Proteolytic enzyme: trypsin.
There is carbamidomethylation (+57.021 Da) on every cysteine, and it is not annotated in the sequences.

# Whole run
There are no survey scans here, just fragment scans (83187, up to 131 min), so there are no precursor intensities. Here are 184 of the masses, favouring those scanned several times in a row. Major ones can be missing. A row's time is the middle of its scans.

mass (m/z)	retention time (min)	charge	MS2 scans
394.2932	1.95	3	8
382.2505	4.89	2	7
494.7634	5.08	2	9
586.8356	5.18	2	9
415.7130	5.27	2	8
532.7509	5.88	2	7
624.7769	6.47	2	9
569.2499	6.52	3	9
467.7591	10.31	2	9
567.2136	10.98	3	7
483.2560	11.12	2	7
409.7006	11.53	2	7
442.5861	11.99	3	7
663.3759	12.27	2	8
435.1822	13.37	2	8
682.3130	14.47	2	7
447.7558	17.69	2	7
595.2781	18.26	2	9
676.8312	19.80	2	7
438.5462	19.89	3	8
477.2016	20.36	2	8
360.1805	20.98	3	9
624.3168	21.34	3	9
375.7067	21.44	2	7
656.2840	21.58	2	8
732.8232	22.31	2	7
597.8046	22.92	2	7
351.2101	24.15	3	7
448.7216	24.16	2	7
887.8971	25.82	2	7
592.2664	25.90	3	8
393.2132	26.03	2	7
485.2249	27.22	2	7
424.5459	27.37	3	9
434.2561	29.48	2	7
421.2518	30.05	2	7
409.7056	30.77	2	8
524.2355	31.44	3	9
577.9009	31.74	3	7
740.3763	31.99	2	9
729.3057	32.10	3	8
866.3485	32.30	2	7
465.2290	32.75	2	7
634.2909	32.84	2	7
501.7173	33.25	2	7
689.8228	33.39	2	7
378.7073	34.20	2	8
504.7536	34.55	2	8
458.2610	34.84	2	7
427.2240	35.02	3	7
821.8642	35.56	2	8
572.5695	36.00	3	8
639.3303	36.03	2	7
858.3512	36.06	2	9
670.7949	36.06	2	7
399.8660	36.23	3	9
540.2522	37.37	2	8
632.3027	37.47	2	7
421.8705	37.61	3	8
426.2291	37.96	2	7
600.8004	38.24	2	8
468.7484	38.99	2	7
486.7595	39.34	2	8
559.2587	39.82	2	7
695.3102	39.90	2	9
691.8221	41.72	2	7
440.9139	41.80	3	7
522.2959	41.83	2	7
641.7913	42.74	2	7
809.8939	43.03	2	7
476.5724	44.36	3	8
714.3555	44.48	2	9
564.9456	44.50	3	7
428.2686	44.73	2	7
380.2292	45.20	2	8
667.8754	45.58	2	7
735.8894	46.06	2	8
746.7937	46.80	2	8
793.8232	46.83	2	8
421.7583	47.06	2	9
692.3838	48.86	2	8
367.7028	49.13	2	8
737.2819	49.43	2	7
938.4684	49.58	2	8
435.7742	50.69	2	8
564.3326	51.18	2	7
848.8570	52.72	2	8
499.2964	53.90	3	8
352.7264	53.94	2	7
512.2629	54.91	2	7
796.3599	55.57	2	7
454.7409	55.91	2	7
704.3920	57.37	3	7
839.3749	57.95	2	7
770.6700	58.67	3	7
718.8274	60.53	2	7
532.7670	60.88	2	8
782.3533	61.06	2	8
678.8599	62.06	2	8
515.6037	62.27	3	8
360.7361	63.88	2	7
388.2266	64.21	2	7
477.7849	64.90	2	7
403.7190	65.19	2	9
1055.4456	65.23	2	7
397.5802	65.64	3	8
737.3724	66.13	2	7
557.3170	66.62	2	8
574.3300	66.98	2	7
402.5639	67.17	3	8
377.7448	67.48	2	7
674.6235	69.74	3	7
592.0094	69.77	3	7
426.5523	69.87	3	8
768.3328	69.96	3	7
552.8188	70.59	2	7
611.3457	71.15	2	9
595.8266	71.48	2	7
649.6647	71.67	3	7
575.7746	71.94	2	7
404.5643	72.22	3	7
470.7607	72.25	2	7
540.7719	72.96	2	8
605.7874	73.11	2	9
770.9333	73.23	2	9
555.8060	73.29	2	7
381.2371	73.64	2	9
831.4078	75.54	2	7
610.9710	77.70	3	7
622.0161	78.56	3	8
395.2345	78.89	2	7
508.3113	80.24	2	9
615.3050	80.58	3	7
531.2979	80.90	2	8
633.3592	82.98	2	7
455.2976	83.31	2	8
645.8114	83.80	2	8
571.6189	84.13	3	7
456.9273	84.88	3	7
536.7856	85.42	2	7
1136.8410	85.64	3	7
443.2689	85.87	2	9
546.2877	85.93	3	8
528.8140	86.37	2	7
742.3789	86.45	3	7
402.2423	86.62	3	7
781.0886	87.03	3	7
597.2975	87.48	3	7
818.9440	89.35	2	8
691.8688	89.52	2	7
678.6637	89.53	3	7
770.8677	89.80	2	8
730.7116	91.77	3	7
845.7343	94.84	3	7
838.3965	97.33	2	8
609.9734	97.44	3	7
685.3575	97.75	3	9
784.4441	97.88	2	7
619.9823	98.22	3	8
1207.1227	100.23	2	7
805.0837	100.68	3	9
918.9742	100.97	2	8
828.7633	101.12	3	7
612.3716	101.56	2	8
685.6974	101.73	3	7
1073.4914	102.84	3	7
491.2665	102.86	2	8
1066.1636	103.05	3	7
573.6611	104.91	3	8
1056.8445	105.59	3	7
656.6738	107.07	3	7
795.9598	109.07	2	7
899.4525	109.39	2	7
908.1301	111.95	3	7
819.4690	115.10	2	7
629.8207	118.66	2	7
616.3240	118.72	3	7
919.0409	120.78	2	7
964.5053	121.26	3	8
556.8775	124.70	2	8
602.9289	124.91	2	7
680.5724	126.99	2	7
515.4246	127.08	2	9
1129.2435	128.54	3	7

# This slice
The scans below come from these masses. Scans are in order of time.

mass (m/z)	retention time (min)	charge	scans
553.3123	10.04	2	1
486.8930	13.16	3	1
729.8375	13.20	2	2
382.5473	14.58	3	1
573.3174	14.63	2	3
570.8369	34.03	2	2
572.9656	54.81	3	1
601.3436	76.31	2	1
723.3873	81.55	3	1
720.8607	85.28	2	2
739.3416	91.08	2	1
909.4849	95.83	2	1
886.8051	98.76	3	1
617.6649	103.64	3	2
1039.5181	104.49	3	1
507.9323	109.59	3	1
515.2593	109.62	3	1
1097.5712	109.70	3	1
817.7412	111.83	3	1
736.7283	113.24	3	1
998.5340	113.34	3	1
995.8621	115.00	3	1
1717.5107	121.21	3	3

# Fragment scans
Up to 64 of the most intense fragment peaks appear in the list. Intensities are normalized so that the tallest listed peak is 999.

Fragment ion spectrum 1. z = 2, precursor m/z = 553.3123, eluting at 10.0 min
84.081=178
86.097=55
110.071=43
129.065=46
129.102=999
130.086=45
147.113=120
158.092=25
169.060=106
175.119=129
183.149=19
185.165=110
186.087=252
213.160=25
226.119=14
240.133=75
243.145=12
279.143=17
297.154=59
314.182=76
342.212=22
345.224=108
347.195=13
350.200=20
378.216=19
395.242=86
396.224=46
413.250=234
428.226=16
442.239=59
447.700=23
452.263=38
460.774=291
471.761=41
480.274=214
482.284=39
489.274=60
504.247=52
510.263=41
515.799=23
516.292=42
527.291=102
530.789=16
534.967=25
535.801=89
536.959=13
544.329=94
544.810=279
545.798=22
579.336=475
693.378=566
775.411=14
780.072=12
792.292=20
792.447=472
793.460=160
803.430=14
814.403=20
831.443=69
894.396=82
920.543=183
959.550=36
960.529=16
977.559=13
Call: GQKVNPHGLR (highly likely)
Fragment ions:
mz,ion
84.081,Imm-K-NH3
86.097,Imm-L/I
110.071,Imm-H
158.092,a2
169.060,b2-NH3
175.119,y1
186.087,b2
297.154,b3-NH3
314.182,b3
342.212,int(KVN)
345.224,y3
347.195,y6^2
395.242,b4-H2O
396.224,b4-NH3
413.250,b4
452.263,y8-NH3^2
460.774,y8^2
482.284,y4
510.263,b5-NH3
516.292,y9-NH3^2
527.291,b5
579.336,y5
693.378,y6
792.447,y7
920.543,y8

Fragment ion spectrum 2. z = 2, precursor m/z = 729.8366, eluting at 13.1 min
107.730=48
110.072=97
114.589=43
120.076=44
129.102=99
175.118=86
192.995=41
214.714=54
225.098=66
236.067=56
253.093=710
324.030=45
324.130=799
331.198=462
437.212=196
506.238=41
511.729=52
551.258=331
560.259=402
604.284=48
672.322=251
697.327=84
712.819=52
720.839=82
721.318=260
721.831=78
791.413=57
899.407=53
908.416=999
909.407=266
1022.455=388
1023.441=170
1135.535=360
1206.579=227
Call: DHALNPNHPCQR (almost certain)
Fragment ions:
mz,ion
110.072,Imm-H
175.118,y1
225.098,a2
253.093,b2
324.130,b3
437.212,b4
511.729,y8^2
551.258,b5
560.259,y4
672.322,y11^2
697.327,y5
720.839,parent-H2O^2
721.318,parent-NH3^2
899.407,b8
908.416,y7
1022.455,y8
1135.535,y9
1206.579,y10

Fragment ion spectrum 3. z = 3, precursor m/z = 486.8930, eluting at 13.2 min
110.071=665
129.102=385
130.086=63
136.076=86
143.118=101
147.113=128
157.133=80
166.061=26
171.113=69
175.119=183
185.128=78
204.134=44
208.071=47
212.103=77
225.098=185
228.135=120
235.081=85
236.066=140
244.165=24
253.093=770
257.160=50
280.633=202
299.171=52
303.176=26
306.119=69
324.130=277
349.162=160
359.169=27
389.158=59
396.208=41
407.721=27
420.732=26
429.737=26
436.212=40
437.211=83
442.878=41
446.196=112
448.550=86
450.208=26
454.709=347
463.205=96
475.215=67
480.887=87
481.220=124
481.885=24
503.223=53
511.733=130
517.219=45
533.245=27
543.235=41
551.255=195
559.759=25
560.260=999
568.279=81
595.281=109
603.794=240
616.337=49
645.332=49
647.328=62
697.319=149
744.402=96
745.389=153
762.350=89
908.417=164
Same neutral mass as scan 2, in a different charge state and at about the same time. Shared peaks include that scan's b3, b4, b5, y1, y4, y5, y7 and y8^2.
Call: DHALNPNHPCQR (almost certain)
Fragment ions:
mz,ion
110.071,Imm-H
157.133,int(AL-CO)
175.119,y1
185.128,int(AL)
212.103,int(NP)
225.098,a2
228.135,int(LN)
235.081,b2-H2O
253.093,b2
280.633,y4^2
299.171,int(ALN)
303.176,y2
306.119,b3-H2O
324.130,b3
349.162,y5^2
437.211,b4
446.196,y7-NH3^2
448.550,y11^3
450.208,b8^2
454.709,y7^2
463.205,y3
480.887,parent-H2O^3
481.220,parent-NH3^3
503.223,y8-NH3^2
511.733,y8^2
533.245,b5-H2O
543.235,y4-NH3
551.255,b5
559.759,y9-NH3^2
560.260,y4
568.279,y9^2
595.281,y10-NH3^2
603.794,y10^2
697.319,y5
762.350,b7
908.417,y7

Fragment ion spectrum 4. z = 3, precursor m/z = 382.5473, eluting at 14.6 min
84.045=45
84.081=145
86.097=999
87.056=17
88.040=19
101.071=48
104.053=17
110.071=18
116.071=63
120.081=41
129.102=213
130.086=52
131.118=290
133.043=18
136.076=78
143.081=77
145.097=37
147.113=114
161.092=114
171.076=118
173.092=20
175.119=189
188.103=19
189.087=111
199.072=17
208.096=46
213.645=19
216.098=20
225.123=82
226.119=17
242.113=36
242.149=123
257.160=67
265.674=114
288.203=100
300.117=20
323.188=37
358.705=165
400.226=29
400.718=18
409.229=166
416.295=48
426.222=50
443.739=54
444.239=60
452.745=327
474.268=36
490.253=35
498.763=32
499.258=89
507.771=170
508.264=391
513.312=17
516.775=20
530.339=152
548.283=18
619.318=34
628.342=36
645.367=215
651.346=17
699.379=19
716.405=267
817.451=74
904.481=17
Call: LQSTADNKLR (almost certain)
Fragment ions:
mz,ion
84.045,Imm-Q-NH3
84.081,Imm-K-NH3
86.097,Imm-L/I
87.056,Imm-N
88.040,Imm-D
101.071,Imm-Q
145.097,int(TA-CO)
161.092,int(ST-CO)
171.076,int(ST-H2O)
173.092,int(TA)
175.119,y1
188.103,int(QS-CO)
189.087,int(ST)
216.098,int(QS)
225.123,b2-NH3
242.149,b2
257.160,y4-NH3^2
265.674,y4^2
288.203,y2
323.188,y5^2
358.705,y6^2
400.226,y7-H2O^2
400.718,y7-NH3^2
409.229,y7^2
416.295,y3
443.739,y8-H2O^2
444.239,y8-H2O^2 isotope
452.745,y8^2
507.771,y9-H2O^2
508.264,y9-NH3^2
513.312,y4-NH3
516.775,y9^2
530.339,y4
628.342,y5-NH3
645.367,y5
699.379,y6-NH3
716.405,y6
817.451,y7
904.481,y8

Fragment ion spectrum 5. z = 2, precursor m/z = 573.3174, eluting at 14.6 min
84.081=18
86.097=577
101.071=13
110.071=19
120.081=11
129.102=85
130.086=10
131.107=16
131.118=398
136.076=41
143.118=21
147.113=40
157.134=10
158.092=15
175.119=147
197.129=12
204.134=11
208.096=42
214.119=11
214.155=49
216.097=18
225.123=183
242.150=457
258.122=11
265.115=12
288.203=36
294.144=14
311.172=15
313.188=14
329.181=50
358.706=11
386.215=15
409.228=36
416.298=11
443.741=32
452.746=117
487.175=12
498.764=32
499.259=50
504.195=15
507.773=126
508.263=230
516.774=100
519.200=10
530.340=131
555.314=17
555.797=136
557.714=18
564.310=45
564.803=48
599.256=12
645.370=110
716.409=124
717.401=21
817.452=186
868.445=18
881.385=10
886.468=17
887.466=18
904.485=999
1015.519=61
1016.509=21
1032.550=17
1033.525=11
Same neutral mass as scan 4, in a different charge state and at about the same time. Shared peaks include scan 4's y5, y6, y6^2, y7, y7^2, y8, y8^2 and y9^2.
Call: LQSTADNKLR (almost certain)
Fragment ions:
mz,ion
84.081,Imm-K-NH3
86.097,Imm-L/I
101.071,Imm-Q
158.092,y1-NH3
175.119,y1
214.155,a2
216.097,int(QS)
225.123,b2-NH3
242.150,b2
288.203,y2
311.172,b3-H2O
329.181,b3
358.706,y6^2
409.228,y7^2
416.298,y3
443.741,y8-H2O^2
452.746,y8^2
507.773,y9-H2O^2
508.263,y9-NH3^2
516.774,y9^2
530.340,y4
564.310,parent-H2O^2
564.803,parent-NH3^2
645.370,y5
716.409,y6
817.452,y7
886.468,y8-H2O
887.466,y8-NH3
904.485,y8
1015.519,y9-NH3
1032.550,y9

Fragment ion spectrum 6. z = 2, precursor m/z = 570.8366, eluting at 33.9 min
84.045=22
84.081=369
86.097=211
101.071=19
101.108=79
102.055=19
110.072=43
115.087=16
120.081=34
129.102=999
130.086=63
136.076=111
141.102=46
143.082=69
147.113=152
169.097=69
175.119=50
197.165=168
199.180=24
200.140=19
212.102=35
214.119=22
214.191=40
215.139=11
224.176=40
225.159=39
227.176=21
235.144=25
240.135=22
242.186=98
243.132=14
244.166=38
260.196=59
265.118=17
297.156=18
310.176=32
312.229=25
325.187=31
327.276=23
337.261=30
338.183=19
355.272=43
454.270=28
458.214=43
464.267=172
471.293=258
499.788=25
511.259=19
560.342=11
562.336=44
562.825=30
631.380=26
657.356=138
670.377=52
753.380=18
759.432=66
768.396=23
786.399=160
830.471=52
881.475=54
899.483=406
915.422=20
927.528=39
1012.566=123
Call: KIIEGEPNLK (almost certain)
Fragment ions:
mz,ion
84.045,Imm-E-H2O
84.081,Imm-K-NH3
86.097,Imm-L/I
101.108,a1
102.055,Imm-E
129.102,y1-H2O
130.086,y1-NH3
147.113,y1
199.180,int(II-CO)
212.102,int(PN)
214.191,a2
215.139,int(IE-CO)
224.176,b2-H2O
225.159,b2-NH3
227.176,int(II)
242.186,b2
243.132,int(IE)
260.196,y2
325.187,int(PNL)
327.276,a3
337.261,b3-H2O
355.272,b3
454.270,y4-NH3
471.293,y4
657.356,y6
670.377,b6
786.399,y7
881.475,b8
899.483,y8
1012.566,y9

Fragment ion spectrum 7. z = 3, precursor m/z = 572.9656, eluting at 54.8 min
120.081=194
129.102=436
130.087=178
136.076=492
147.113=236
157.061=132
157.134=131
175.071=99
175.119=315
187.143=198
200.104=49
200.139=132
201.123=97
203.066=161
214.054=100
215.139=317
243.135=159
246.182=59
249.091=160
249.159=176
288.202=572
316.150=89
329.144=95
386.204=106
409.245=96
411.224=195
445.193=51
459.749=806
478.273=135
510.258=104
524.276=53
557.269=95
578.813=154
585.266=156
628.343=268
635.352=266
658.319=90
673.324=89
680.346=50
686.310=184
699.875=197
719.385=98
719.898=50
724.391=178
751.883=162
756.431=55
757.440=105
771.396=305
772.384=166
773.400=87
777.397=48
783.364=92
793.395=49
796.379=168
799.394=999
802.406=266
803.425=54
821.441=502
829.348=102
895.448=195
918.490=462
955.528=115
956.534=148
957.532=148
Call: ITSRDPEPPSIDYVK (almost certain)
Fragment ions:
mz,ion
129.102,y1-H2O
130.087,y1-NH3
136.076,Imm-Y
147.113,y1
187.143,a2
201.123,int(SI)
215.139,b2
246.182,y2
316.150,int(SID)
409.245,y3
411.224,y7^2
459.749,y8^2
510.258,int(PPSID)
524.276,y4
673.324,int(PPSIDY)
724.391,y6
751.883,y13^2
771.396,a7
793.395,y14-H2O^2
799.394,b7
802.406,y14^2
803.425,y7-H2O
821.441,y7
918.490,y8

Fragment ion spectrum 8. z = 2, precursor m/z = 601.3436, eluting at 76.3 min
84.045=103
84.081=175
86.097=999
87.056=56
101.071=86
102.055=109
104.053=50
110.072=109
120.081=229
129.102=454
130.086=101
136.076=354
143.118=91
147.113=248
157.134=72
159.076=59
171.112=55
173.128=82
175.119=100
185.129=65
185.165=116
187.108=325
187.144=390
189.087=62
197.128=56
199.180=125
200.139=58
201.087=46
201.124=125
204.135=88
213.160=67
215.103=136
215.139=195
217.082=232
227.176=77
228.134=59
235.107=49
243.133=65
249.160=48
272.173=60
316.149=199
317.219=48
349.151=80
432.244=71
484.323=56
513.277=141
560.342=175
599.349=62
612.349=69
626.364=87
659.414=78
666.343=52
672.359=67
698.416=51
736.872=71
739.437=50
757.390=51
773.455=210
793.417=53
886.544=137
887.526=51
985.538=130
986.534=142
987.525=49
Call: TLSAEVDIVPR picked at isotope +2 (more likely than not)
Fragment ions:
mz,ion
84.045,Imm-E-H2O
86.097,Imm-L/I
102.055,Imm-E
175.119,y1
187.144,a2
197.128,b2-H2O
215.139,b2
272.173,y2
484.323,y4
599.349,y5
698.416,y6
985.538,y9
986.534,y9 isotope

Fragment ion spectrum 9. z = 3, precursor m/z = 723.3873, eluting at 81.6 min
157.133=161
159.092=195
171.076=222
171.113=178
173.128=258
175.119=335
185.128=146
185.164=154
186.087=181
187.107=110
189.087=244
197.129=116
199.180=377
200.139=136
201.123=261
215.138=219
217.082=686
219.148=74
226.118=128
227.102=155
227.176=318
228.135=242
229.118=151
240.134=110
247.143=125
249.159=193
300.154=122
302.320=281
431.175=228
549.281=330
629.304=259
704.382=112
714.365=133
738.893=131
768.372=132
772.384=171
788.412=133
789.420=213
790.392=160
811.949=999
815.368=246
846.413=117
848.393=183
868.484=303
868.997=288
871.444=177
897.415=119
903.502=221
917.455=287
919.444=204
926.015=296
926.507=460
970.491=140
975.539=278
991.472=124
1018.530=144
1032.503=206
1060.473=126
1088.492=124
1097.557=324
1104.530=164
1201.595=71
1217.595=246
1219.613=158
Call: TDVDLPWEHLDKVETLKK picked at isotope +2 (about even)
Fragment ions:
mz,ion
159.092,Imm-W
189.087,a2
217.082,b2
431.175,b4
811.949,y13^2
868.484,y14^2
926.015,y15^2
975.539,y16^2

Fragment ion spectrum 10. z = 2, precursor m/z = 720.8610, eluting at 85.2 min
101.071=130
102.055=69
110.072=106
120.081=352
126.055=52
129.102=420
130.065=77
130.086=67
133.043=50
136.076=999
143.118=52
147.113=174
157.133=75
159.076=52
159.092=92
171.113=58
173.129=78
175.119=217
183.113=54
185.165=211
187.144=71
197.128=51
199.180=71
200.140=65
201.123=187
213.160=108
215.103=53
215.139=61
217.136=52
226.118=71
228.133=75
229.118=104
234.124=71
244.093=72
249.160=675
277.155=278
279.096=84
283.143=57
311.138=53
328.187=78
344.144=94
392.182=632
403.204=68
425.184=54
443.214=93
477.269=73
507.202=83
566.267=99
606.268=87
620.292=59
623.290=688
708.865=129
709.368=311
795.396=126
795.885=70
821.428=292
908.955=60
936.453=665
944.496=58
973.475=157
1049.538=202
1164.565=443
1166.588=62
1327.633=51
Call: LYDIDVVGYNNR (almost certain)
Fragment ions:
mz,ion
136.076,Imm-Y
175.119,y1
201.123,int(DI-CO)
215.103,int(DV)
229.118,int(DI)
249.160,a2
277.155,b2
279.096,int(YD)
328.187,int(IDV)
344.144,int(DID)
392.182,b3
403.204,y3
443.214,int(DIDV)
566.267,y4
606.268,y5-NH3
620.292,b5
623.290,y5
821.428,y7
936.453,y8
1049.538,y9
1164.565,y10
1327.633,y11

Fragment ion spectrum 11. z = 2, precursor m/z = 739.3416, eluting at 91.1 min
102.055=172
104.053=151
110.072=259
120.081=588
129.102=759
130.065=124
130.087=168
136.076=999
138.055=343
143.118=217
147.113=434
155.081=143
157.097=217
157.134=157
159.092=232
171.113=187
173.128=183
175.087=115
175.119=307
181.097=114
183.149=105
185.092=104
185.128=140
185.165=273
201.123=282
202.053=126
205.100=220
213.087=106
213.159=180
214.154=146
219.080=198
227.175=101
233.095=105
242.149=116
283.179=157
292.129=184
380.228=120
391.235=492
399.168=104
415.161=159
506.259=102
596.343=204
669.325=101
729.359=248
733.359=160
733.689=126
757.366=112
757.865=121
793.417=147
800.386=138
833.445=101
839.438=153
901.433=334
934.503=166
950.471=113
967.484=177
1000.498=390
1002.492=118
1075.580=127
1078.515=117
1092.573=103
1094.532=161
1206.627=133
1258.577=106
Call: MSYQ[+0.9840]QVAYEVMK (about even); alternatively MSYQQVAYEVMK picked at isotope +1 (less likely)
The 1 Da shift has two readings: isotope or deamidation.
Fragment ions for the first candidate:
mz,ion
102.055,Imm-E
104.053,Imm-M
129.102,y1-H2O
130.087,y1-NH3
136.076,Imm-Y
147.113,y1
219.080,b2
506.259,y4
669.325,y5
839.438,y7
950.471,y8-NH3
967.484,y8
1078.515,y9-H2O

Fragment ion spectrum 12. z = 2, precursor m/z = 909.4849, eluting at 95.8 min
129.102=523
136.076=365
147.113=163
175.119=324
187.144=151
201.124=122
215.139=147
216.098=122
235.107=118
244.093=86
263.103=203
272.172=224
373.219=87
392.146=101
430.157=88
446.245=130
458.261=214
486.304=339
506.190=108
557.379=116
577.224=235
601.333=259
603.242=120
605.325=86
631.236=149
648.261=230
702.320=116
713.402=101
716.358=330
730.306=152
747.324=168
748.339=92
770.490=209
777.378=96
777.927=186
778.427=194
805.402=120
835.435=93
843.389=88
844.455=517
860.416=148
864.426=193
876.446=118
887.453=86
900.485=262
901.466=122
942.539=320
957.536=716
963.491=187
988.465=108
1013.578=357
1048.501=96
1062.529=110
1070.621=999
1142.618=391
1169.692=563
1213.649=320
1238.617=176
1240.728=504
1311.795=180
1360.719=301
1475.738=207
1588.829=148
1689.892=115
Call: FDENAAVIIKDDLTPR picked at isotope +1 (highly likely)
Fragment ions:
mz,ion
175.119,y1
187.144,int(LT-CO)
215.139,int(LT)
216.098,int(EN-CO)
235.107,a2
244.093,int(EN)
263.103,b2
272.172,y2
373.219,y3
392.146,b3
430.157,int(DENA)
486.304,y4
506.190,b4
577.224,b5
601.333,y5
631.236,b6-NH3
648.261,b6
713.402,y13^2
716.358,y6
730.306,b7-NH3
747.324,b7
777.927,y14^2
778.427,y14^2 isotope
835.435,y15^2
843.389,b8-NH3
844.455,y7
860.416,b8
957.536,y8
1070.621,y9
1169.692,y10
1240.728,y11

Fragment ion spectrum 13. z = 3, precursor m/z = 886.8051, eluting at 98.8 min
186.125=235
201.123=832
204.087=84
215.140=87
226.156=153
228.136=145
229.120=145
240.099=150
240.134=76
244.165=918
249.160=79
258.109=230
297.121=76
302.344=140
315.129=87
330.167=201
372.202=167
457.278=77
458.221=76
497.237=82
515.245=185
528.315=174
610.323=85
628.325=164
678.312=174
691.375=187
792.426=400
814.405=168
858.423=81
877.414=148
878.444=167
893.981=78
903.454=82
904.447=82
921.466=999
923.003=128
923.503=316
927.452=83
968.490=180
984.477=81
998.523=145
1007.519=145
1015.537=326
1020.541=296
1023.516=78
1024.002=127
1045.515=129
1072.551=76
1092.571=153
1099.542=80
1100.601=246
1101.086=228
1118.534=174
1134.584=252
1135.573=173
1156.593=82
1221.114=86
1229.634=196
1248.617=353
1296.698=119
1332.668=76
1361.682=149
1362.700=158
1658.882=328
Call: TVEQGLWGKPTVLNNVETYANVPK picked at isotope +1 (almost certain)
Fragment ions:
mz,ion
186.125,int(GK)
201.123,b2
226.156,y2-H2O
228.136,int(LN)
229.120,int(VE)
240.099,int(EQ-H2O)
244.165,y2
258.109,int(EQ)
297.121,int(EQG-H2O)
315.129,int(EQG)
330.167,b3
372.202,int(WGK)
457.278,y4
458.221,b4
497.237,b5-H2O
515.245,b5
528.315,y5
610.323,b6-H2O
628.325,b6
691.375,y6
792.426,y7
814.405,b7
893.981,y16^2
903.454,y8-H2O
904.447,y8-NH3
921.466,y8
1015.537,y18^2
1020.541,y9
1092.571,b20-NH3^2
1100.601,y20^2
1101.086,b20^2
1134.584,y10
1248.617,y11
1296.698,b12
1361.682,y12
1658.882,y15

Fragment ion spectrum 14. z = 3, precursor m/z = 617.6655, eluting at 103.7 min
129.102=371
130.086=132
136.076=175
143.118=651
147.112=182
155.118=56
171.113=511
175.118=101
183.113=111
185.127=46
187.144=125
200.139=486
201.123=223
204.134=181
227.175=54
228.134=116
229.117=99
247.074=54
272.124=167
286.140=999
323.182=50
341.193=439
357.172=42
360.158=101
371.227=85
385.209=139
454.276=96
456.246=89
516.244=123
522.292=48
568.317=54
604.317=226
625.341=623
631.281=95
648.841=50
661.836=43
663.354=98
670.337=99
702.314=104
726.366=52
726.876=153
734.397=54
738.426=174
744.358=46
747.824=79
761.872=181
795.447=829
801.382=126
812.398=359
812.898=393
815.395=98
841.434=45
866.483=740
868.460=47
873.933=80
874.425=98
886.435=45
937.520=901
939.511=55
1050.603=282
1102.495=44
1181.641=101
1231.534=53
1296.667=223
Call: VADLGVDMLAAGIGNIHGK (almost certain)
Fragment ions:
mz,ion
129.102,y1-H2O
130.086,y1-NH3
143.118,a2
147.112,y1
171.113,b2
185.127,int(LA)
200.139,int(NI-CO)
201.123,int(DL-CO)
204.134,y2
228.134,int(NI)
229.117,int(DL)
247.074,int(DM)
272.124,int(GVD)
286.140,b3
323.182,y3-H2O
341.193,y3
360.158,int(DML)
385.209,int(DLGV)
454.276,y4
456.246,b5
568.317,y5
625.341,y6
648.841,y13^2
670.337,b7
726.876,y15^2
738.426,y7
795.447,y8
801.382,b8
866.483,y9
937.520,y10
1050.603,y11
1181.641,y12
1296.667,y13

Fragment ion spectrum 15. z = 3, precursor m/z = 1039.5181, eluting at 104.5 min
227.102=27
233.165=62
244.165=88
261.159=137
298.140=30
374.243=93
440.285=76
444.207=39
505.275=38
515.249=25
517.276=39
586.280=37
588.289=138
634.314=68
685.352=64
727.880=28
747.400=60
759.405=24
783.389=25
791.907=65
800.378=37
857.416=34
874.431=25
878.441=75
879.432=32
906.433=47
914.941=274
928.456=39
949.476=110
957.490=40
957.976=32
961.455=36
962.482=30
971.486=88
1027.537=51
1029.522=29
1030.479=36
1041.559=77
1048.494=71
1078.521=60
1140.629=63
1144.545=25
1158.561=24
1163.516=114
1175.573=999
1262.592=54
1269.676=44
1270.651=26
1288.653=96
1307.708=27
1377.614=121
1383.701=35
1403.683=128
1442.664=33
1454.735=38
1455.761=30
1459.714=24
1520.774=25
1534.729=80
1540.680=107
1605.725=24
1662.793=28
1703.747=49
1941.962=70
Call: AKEDAAVDKVIENAQMDIPEAMIETQTR (almost certain)
Fragment ions:
mz,ion
227.102,int(PE)
298.140,int(PEA)
444.207,b4
505.275,y4
515.249,b5
586.280,b6
588.289,y10^2
634.314,y5
685.352,b7
727.880,b14^2
747.400,y6
783.389,b15-NH3^2
791.907,b15^2
800.378,b8
857.416,b16^2
878.441,y7
906.433,b17-NH3^2
914.941,b17^2
949.476,y8
962.482,b18-H2O^2
971.486,b18^2
1027.537,b10
1078.521,y9
1140.629,b11
1158.561,y10-NH3
1175.573,y10
1269.676,b12
1270.651,y11-H2O
1288.653,y11
1383.701,b13
1403.683,y12
1454.735,b14
1534.729,y13
1662.793,y14
1941.962,b18

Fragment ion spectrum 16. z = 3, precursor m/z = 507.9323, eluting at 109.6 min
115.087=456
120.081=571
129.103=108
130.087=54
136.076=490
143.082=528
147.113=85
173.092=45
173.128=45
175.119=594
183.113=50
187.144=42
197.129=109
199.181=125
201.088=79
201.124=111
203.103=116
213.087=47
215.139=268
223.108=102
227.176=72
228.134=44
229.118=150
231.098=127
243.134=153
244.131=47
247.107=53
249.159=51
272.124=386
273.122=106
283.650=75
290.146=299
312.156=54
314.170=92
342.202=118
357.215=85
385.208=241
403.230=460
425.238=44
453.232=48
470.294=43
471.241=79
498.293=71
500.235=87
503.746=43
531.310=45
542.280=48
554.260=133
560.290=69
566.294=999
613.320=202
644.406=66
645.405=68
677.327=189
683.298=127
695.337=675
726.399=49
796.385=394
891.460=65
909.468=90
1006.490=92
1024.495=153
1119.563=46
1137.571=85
Call: AAEILDLTEYLDR (almost certain)
Fragment ions:
mz,ion
115.087,a2
136.076,Imm-Y
143.082,b2
173.092,int(AE-CO)
175.119,y1
187.144,int(LT-CO)
197.129,int(LT-H2O)
199.181,int(IL-CO)
201.088,int(AE)
201.124,int(LD-CO)
203.103,int(TE-CO)
213.087,int(TE-H2O)
215.139,int(LT)
227.176,int(IL)
229.118,int(LD)
231.098,int(TE)
243.134,int(EI)
244.131,a3
272.124,b3
273.122,y2-NH3
283.650,y4^2
290.146,y2
314.170,int(AEI)
342.202,int(ILD)
357.215,a4
385.208,b4
403.230,y3
470.294,a5
498.293,b5
503.746,y8-H2O^2
560.290,y9-H2O^2
566.294,y4
613.320,b6
677.327,y5-H2O
695.337,y5
726.399,b7
796.385,y6
891.460,y7-H2O
909.468,y7
1006.490,y8-H2O
1024.495,y8
1119.563,b10
1137.571,y9

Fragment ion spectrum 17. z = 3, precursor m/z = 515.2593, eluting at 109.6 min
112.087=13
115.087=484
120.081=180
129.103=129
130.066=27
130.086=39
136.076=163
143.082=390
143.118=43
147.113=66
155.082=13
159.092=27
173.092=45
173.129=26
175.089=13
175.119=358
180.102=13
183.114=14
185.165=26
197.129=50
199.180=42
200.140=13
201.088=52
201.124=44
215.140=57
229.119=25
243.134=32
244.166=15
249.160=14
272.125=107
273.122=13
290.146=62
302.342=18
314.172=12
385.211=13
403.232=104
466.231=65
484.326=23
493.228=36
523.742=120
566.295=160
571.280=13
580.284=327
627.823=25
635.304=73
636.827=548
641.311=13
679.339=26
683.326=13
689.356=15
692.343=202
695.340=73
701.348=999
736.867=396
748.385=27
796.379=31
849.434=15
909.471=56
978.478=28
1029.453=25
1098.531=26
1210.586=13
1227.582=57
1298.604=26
Relative to scan 16, the neutral mass is about 21.98 Da heavier. The peaks in common include scan 16's b4, y1, y2, y3, y4, y5, y6 and y7. Moved by the same mass: scan 16's b6 to 635.304, b7 to 748.385.
Call: AAEILDLTEYLDR and a sodium ion in place of a proton (+21.982 Da), position not fixed by the fragments (highly likely)
Fragment ions:
mz,ion
112.087,Imm-R-NH3
115.087,a2
136.076,Imm-Y
143.082,b2
173.092,int(AE-CO)
175.119,y1
197.129,int(LT-H2O)
201.088,int(AE)
201.124,int(LD-CO)
215.140,int(LT)
229.119,int(LD)
243.134,int(EI)
272.125,b3
273.122,y2-NH3
290.146,y2
314.172,int(AEI)
385.211,b4
403.232,y3
493.228,int(EILD[+21.9819])
523.742,y8^2
566.295,y4
571.280,y9-H2O^2
580.284,y9^2
627.823,y10-H2O^2
635.304,b6
636.827,y10^2
692.343,y11-H2O^2
695.340,y5
701.348,y11^2
736.867,y12^2
748.385,b7
796.379,y6
849.434,b8
909.471,y7
978.478,b9
1029.453,y8-NH3

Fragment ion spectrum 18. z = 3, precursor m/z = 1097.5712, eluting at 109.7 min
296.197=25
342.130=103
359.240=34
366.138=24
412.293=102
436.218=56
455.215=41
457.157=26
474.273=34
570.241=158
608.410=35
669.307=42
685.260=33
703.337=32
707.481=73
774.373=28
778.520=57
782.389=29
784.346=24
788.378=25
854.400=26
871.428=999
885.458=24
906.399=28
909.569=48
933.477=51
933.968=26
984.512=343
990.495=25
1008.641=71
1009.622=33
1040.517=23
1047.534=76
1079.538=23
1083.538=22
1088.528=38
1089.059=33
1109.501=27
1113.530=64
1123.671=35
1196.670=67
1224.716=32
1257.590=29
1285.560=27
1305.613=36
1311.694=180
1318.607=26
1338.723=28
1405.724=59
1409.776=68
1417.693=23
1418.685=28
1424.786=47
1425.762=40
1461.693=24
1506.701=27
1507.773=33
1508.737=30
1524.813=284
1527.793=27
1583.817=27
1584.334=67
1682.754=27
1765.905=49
Call: KLGIPVVAMVDTNADPDEIDVIIPANDDAIR picked at isotope +1 (almost certain)
Fragment ions:
mz,ion
296.197,b6-NH3^2
342.130,int(PDE)
359.240,y3
412.293,b4
436.218,y8^2
455.215,int(PDEI)
457.157,int(DPDE)
474.273,y4
570.241,int(PDEID)
608.410,b6
669.307,int(PDEIDV)
703.337,y6
707.481,b7
774.373,y7
778.520,b8
854.400,y8-NH3
871.428,y8
909.569,b9
933.477,b18^2
984.512,y9
1008.641,b10
1047.534,b20^2
1088.528,b21-NH3^2
1123.671,b11
1196.670,y11
1224.716,b12
1311.694,y12
1338.723,b13
1409.776,b14
1424.786,y13
1507.773,b15-NH3
1524.813,b15
1765.905,y16

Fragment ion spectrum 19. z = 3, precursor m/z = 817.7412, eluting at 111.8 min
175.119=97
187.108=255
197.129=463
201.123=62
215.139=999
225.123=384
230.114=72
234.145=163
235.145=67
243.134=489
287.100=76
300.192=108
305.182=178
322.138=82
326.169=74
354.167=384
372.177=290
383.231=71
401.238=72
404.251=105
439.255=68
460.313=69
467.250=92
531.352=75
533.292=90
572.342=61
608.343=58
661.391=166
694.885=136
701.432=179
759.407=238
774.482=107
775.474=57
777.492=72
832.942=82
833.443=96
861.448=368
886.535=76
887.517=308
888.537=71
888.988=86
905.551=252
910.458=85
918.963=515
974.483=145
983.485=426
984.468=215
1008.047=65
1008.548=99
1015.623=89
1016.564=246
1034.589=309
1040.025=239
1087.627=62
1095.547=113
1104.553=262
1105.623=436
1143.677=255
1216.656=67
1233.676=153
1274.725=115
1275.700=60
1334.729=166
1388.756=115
Call: EIELEDGFENMGAQLIKEVASK picked at isotope +1 (about even); alternatively EIELEDGFENMGAQIIKEVASK picked at isotope +1 (about even)
I/L variants: identical fragment masses.
Fragment ions for the first candidate:
mz,ion
215.139,a2
225.123,b2-H2O
234.145,y2
243.134,b2
305.182,y3
354.167,b3-H2O
372.177,b3
404.251,y4
467.250,b4-H2O
533.292,y5
572.342,y11^2
661.391,y6
694.885,y13^2
759.407,y14^2
774.482,y7
832.942,y15^2
833.443,y15^2 isotope
861.448,y16^2
910.458,y17-NH3^2
918.963,y17^2
974.483,y18-H2O^2
983.485,y18^2
1015.623,y9
1040.025,y19^2
1095.547,y20-H2O^2
1104.553,y20^2
1143.677,y11
1274.725,y12
1388.756,y13

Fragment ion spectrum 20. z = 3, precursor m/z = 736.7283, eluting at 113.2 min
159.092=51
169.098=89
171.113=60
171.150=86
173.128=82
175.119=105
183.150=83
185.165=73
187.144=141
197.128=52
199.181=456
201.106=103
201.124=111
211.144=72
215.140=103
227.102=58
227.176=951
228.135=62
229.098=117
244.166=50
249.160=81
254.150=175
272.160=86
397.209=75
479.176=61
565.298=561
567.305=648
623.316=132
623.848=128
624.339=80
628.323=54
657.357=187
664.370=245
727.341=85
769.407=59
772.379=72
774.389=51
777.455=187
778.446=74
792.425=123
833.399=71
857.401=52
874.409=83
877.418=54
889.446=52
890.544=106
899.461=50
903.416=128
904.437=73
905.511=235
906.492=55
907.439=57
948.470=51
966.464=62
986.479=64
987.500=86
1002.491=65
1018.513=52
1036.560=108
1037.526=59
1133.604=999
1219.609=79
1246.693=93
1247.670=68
Call: GTIIGEGITFDDVLLVPAYSK (highly likely)
Fragment ions:
mz,ion
244.166,a3
254.150,b3-H2O
272.160,b3
397.209,y3
565.298,y5
628.323,b7
664.370,y6
777.455,y7
890.544,y8

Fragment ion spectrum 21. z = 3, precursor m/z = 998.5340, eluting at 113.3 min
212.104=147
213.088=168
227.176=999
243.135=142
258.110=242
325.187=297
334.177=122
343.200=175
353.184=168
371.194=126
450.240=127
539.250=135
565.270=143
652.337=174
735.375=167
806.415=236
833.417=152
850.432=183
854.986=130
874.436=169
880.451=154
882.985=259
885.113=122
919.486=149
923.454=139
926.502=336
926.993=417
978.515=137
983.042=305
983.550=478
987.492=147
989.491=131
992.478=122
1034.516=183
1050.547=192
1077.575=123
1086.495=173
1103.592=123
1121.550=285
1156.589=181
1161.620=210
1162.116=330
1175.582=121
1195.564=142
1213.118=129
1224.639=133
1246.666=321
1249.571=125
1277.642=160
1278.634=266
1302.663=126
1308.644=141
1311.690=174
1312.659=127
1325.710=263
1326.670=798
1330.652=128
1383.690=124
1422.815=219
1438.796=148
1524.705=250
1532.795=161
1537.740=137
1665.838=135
Call: EAGIEGLDEILSGPTAITFVKGDFIEAAK picked at isotope +2 (highly likely)
Fragment ions:
mz,ion
258.110,b3
343.200,a4
353.184,b4-H2O
371.194,b4
539.250,b6-H2O
652.337,b7-H2O
833.417,y8-NH3
850.432,y8
882.985,y17^2
926.502,y18^2
978.515,y9
983.042,y19^2
983.550,y19^2 isotope
1161.620,y22^2
1162.116,y22^2 isotope
1246.666,y24^2
1302.663,y25-NH3^2
1325.710,y12
1438.796,y13

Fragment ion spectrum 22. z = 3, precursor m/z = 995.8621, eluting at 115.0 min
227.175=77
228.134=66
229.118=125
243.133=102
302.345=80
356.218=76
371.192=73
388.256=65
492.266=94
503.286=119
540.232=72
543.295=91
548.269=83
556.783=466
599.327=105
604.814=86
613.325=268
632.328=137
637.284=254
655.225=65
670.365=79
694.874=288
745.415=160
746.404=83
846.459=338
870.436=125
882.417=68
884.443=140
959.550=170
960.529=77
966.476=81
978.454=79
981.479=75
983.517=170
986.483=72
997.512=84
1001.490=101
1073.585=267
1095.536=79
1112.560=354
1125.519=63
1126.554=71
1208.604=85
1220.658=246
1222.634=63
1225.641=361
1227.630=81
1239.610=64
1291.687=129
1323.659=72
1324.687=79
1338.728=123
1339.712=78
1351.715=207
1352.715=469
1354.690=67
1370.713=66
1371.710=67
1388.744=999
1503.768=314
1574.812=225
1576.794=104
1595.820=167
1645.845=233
Call: VEGKDNNLLELIAADPAFNLTLEDLQK picked at isotope +2 (almost certain)
Fragment ions:
mz,ion
227.175,int(LL)
228.134,int(NL)
229.118,b2
243.133,int(LE)
356.218,int(LLE)
371.192,int(IAAD)
388.256,y3
492.266,b9^2
503.286,y4
543.295,int(PAFNL)
548.269,b10-NH3^2
556.783,b10^2
604.814,b11-NH3^2
613.325,b11^2
632.328,y5
694.874,y12^2
745.415,y6
846.459,y7
870.436,b8
959.550,y8
966.476,b9-NH3
983.517,b9
1073.585,y9
1095.536,b10-NH3
1112.560,b10
1208.604,b11-NH3
1220.658,y10
1225.641,b11
1291.687,y11
1338.728,b12
1370.713,y12-H2O
1371.710,y12-NH3
1388.744,y12
1503.768,y13
1574.812,y14
1595.820,b15
1645.845,y15

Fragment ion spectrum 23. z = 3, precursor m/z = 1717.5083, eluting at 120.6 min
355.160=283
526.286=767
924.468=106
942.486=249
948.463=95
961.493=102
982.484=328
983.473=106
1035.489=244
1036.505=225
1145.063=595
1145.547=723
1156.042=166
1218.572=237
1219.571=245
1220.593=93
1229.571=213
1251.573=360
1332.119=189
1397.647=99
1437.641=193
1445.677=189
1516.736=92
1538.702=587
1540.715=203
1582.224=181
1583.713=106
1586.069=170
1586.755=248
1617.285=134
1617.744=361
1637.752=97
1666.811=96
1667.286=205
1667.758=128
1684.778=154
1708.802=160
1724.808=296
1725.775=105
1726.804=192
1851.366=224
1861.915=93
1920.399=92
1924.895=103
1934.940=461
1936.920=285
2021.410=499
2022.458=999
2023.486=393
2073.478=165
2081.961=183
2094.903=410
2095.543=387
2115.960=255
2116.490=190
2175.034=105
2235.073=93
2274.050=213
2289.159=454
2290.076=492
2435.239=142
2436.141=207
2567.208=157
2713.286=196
Call: unknown

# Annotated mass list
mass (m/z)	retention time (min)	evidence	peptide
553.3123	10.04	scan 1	GQKVNPHGLR
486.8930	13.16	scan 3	DHALNPNHPCQR
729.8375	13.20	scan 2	DHALNPNHPCQR
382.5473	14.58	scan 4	LQSTADNKLR
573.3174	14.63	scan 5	LQSTADNKLR
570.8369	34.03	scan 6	KIIEGEPNLK
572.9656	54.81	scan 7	ITSRDPEPPSIDYVK
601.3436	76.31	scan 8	TLSAEVDIVPR picked at isotope +2 (uncertain)
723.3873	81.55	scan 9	TDVDLPWEHLDKVETLKK picked at isotope +2 (uncertain)
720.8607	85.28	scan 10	LYDIDVVGYNNR
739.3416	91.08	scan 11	MSYQ[+0.9840]QVAYEVMK (only a guess)
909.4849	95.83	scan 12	FDENAAVIIKDDLTPR picked at isotope +1
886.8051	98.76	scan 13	TVEQGLWGKPTVLNNVETYANVPK picked at isotope +1
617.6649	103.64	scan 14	VADLGVDMLAAGIGNIHGK
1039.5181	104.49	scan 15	AKEDAAVDKVIENAQMDIPEAMIETQTR
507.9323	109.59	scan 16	AAEILDLTEYLDR
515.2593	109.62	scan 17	AAEILDLTEYLDR and a sodium ion in place of a proton (+21.982 Da), position not fixed by the fragments
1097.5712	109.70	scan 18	KLGIPVVAMVDTNADPDEIDVIIPANDDAIR picked at isotope +1
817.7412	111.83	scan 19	EIELEDGFENMGAQLIKEVASK picked at isotope +1 (I or L uncertain)
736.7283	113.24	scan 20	GTIIGEGITFDDVLLVPAYSK
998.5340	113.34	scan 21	EAGIEGLDEILSGPTAITFVKGDFIEAAK picked at isotope +2
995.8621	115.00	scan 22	VEGKDNNLLELIAADPAFNLTLEDLQK picked at isotope +2
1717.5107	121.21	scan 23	unknown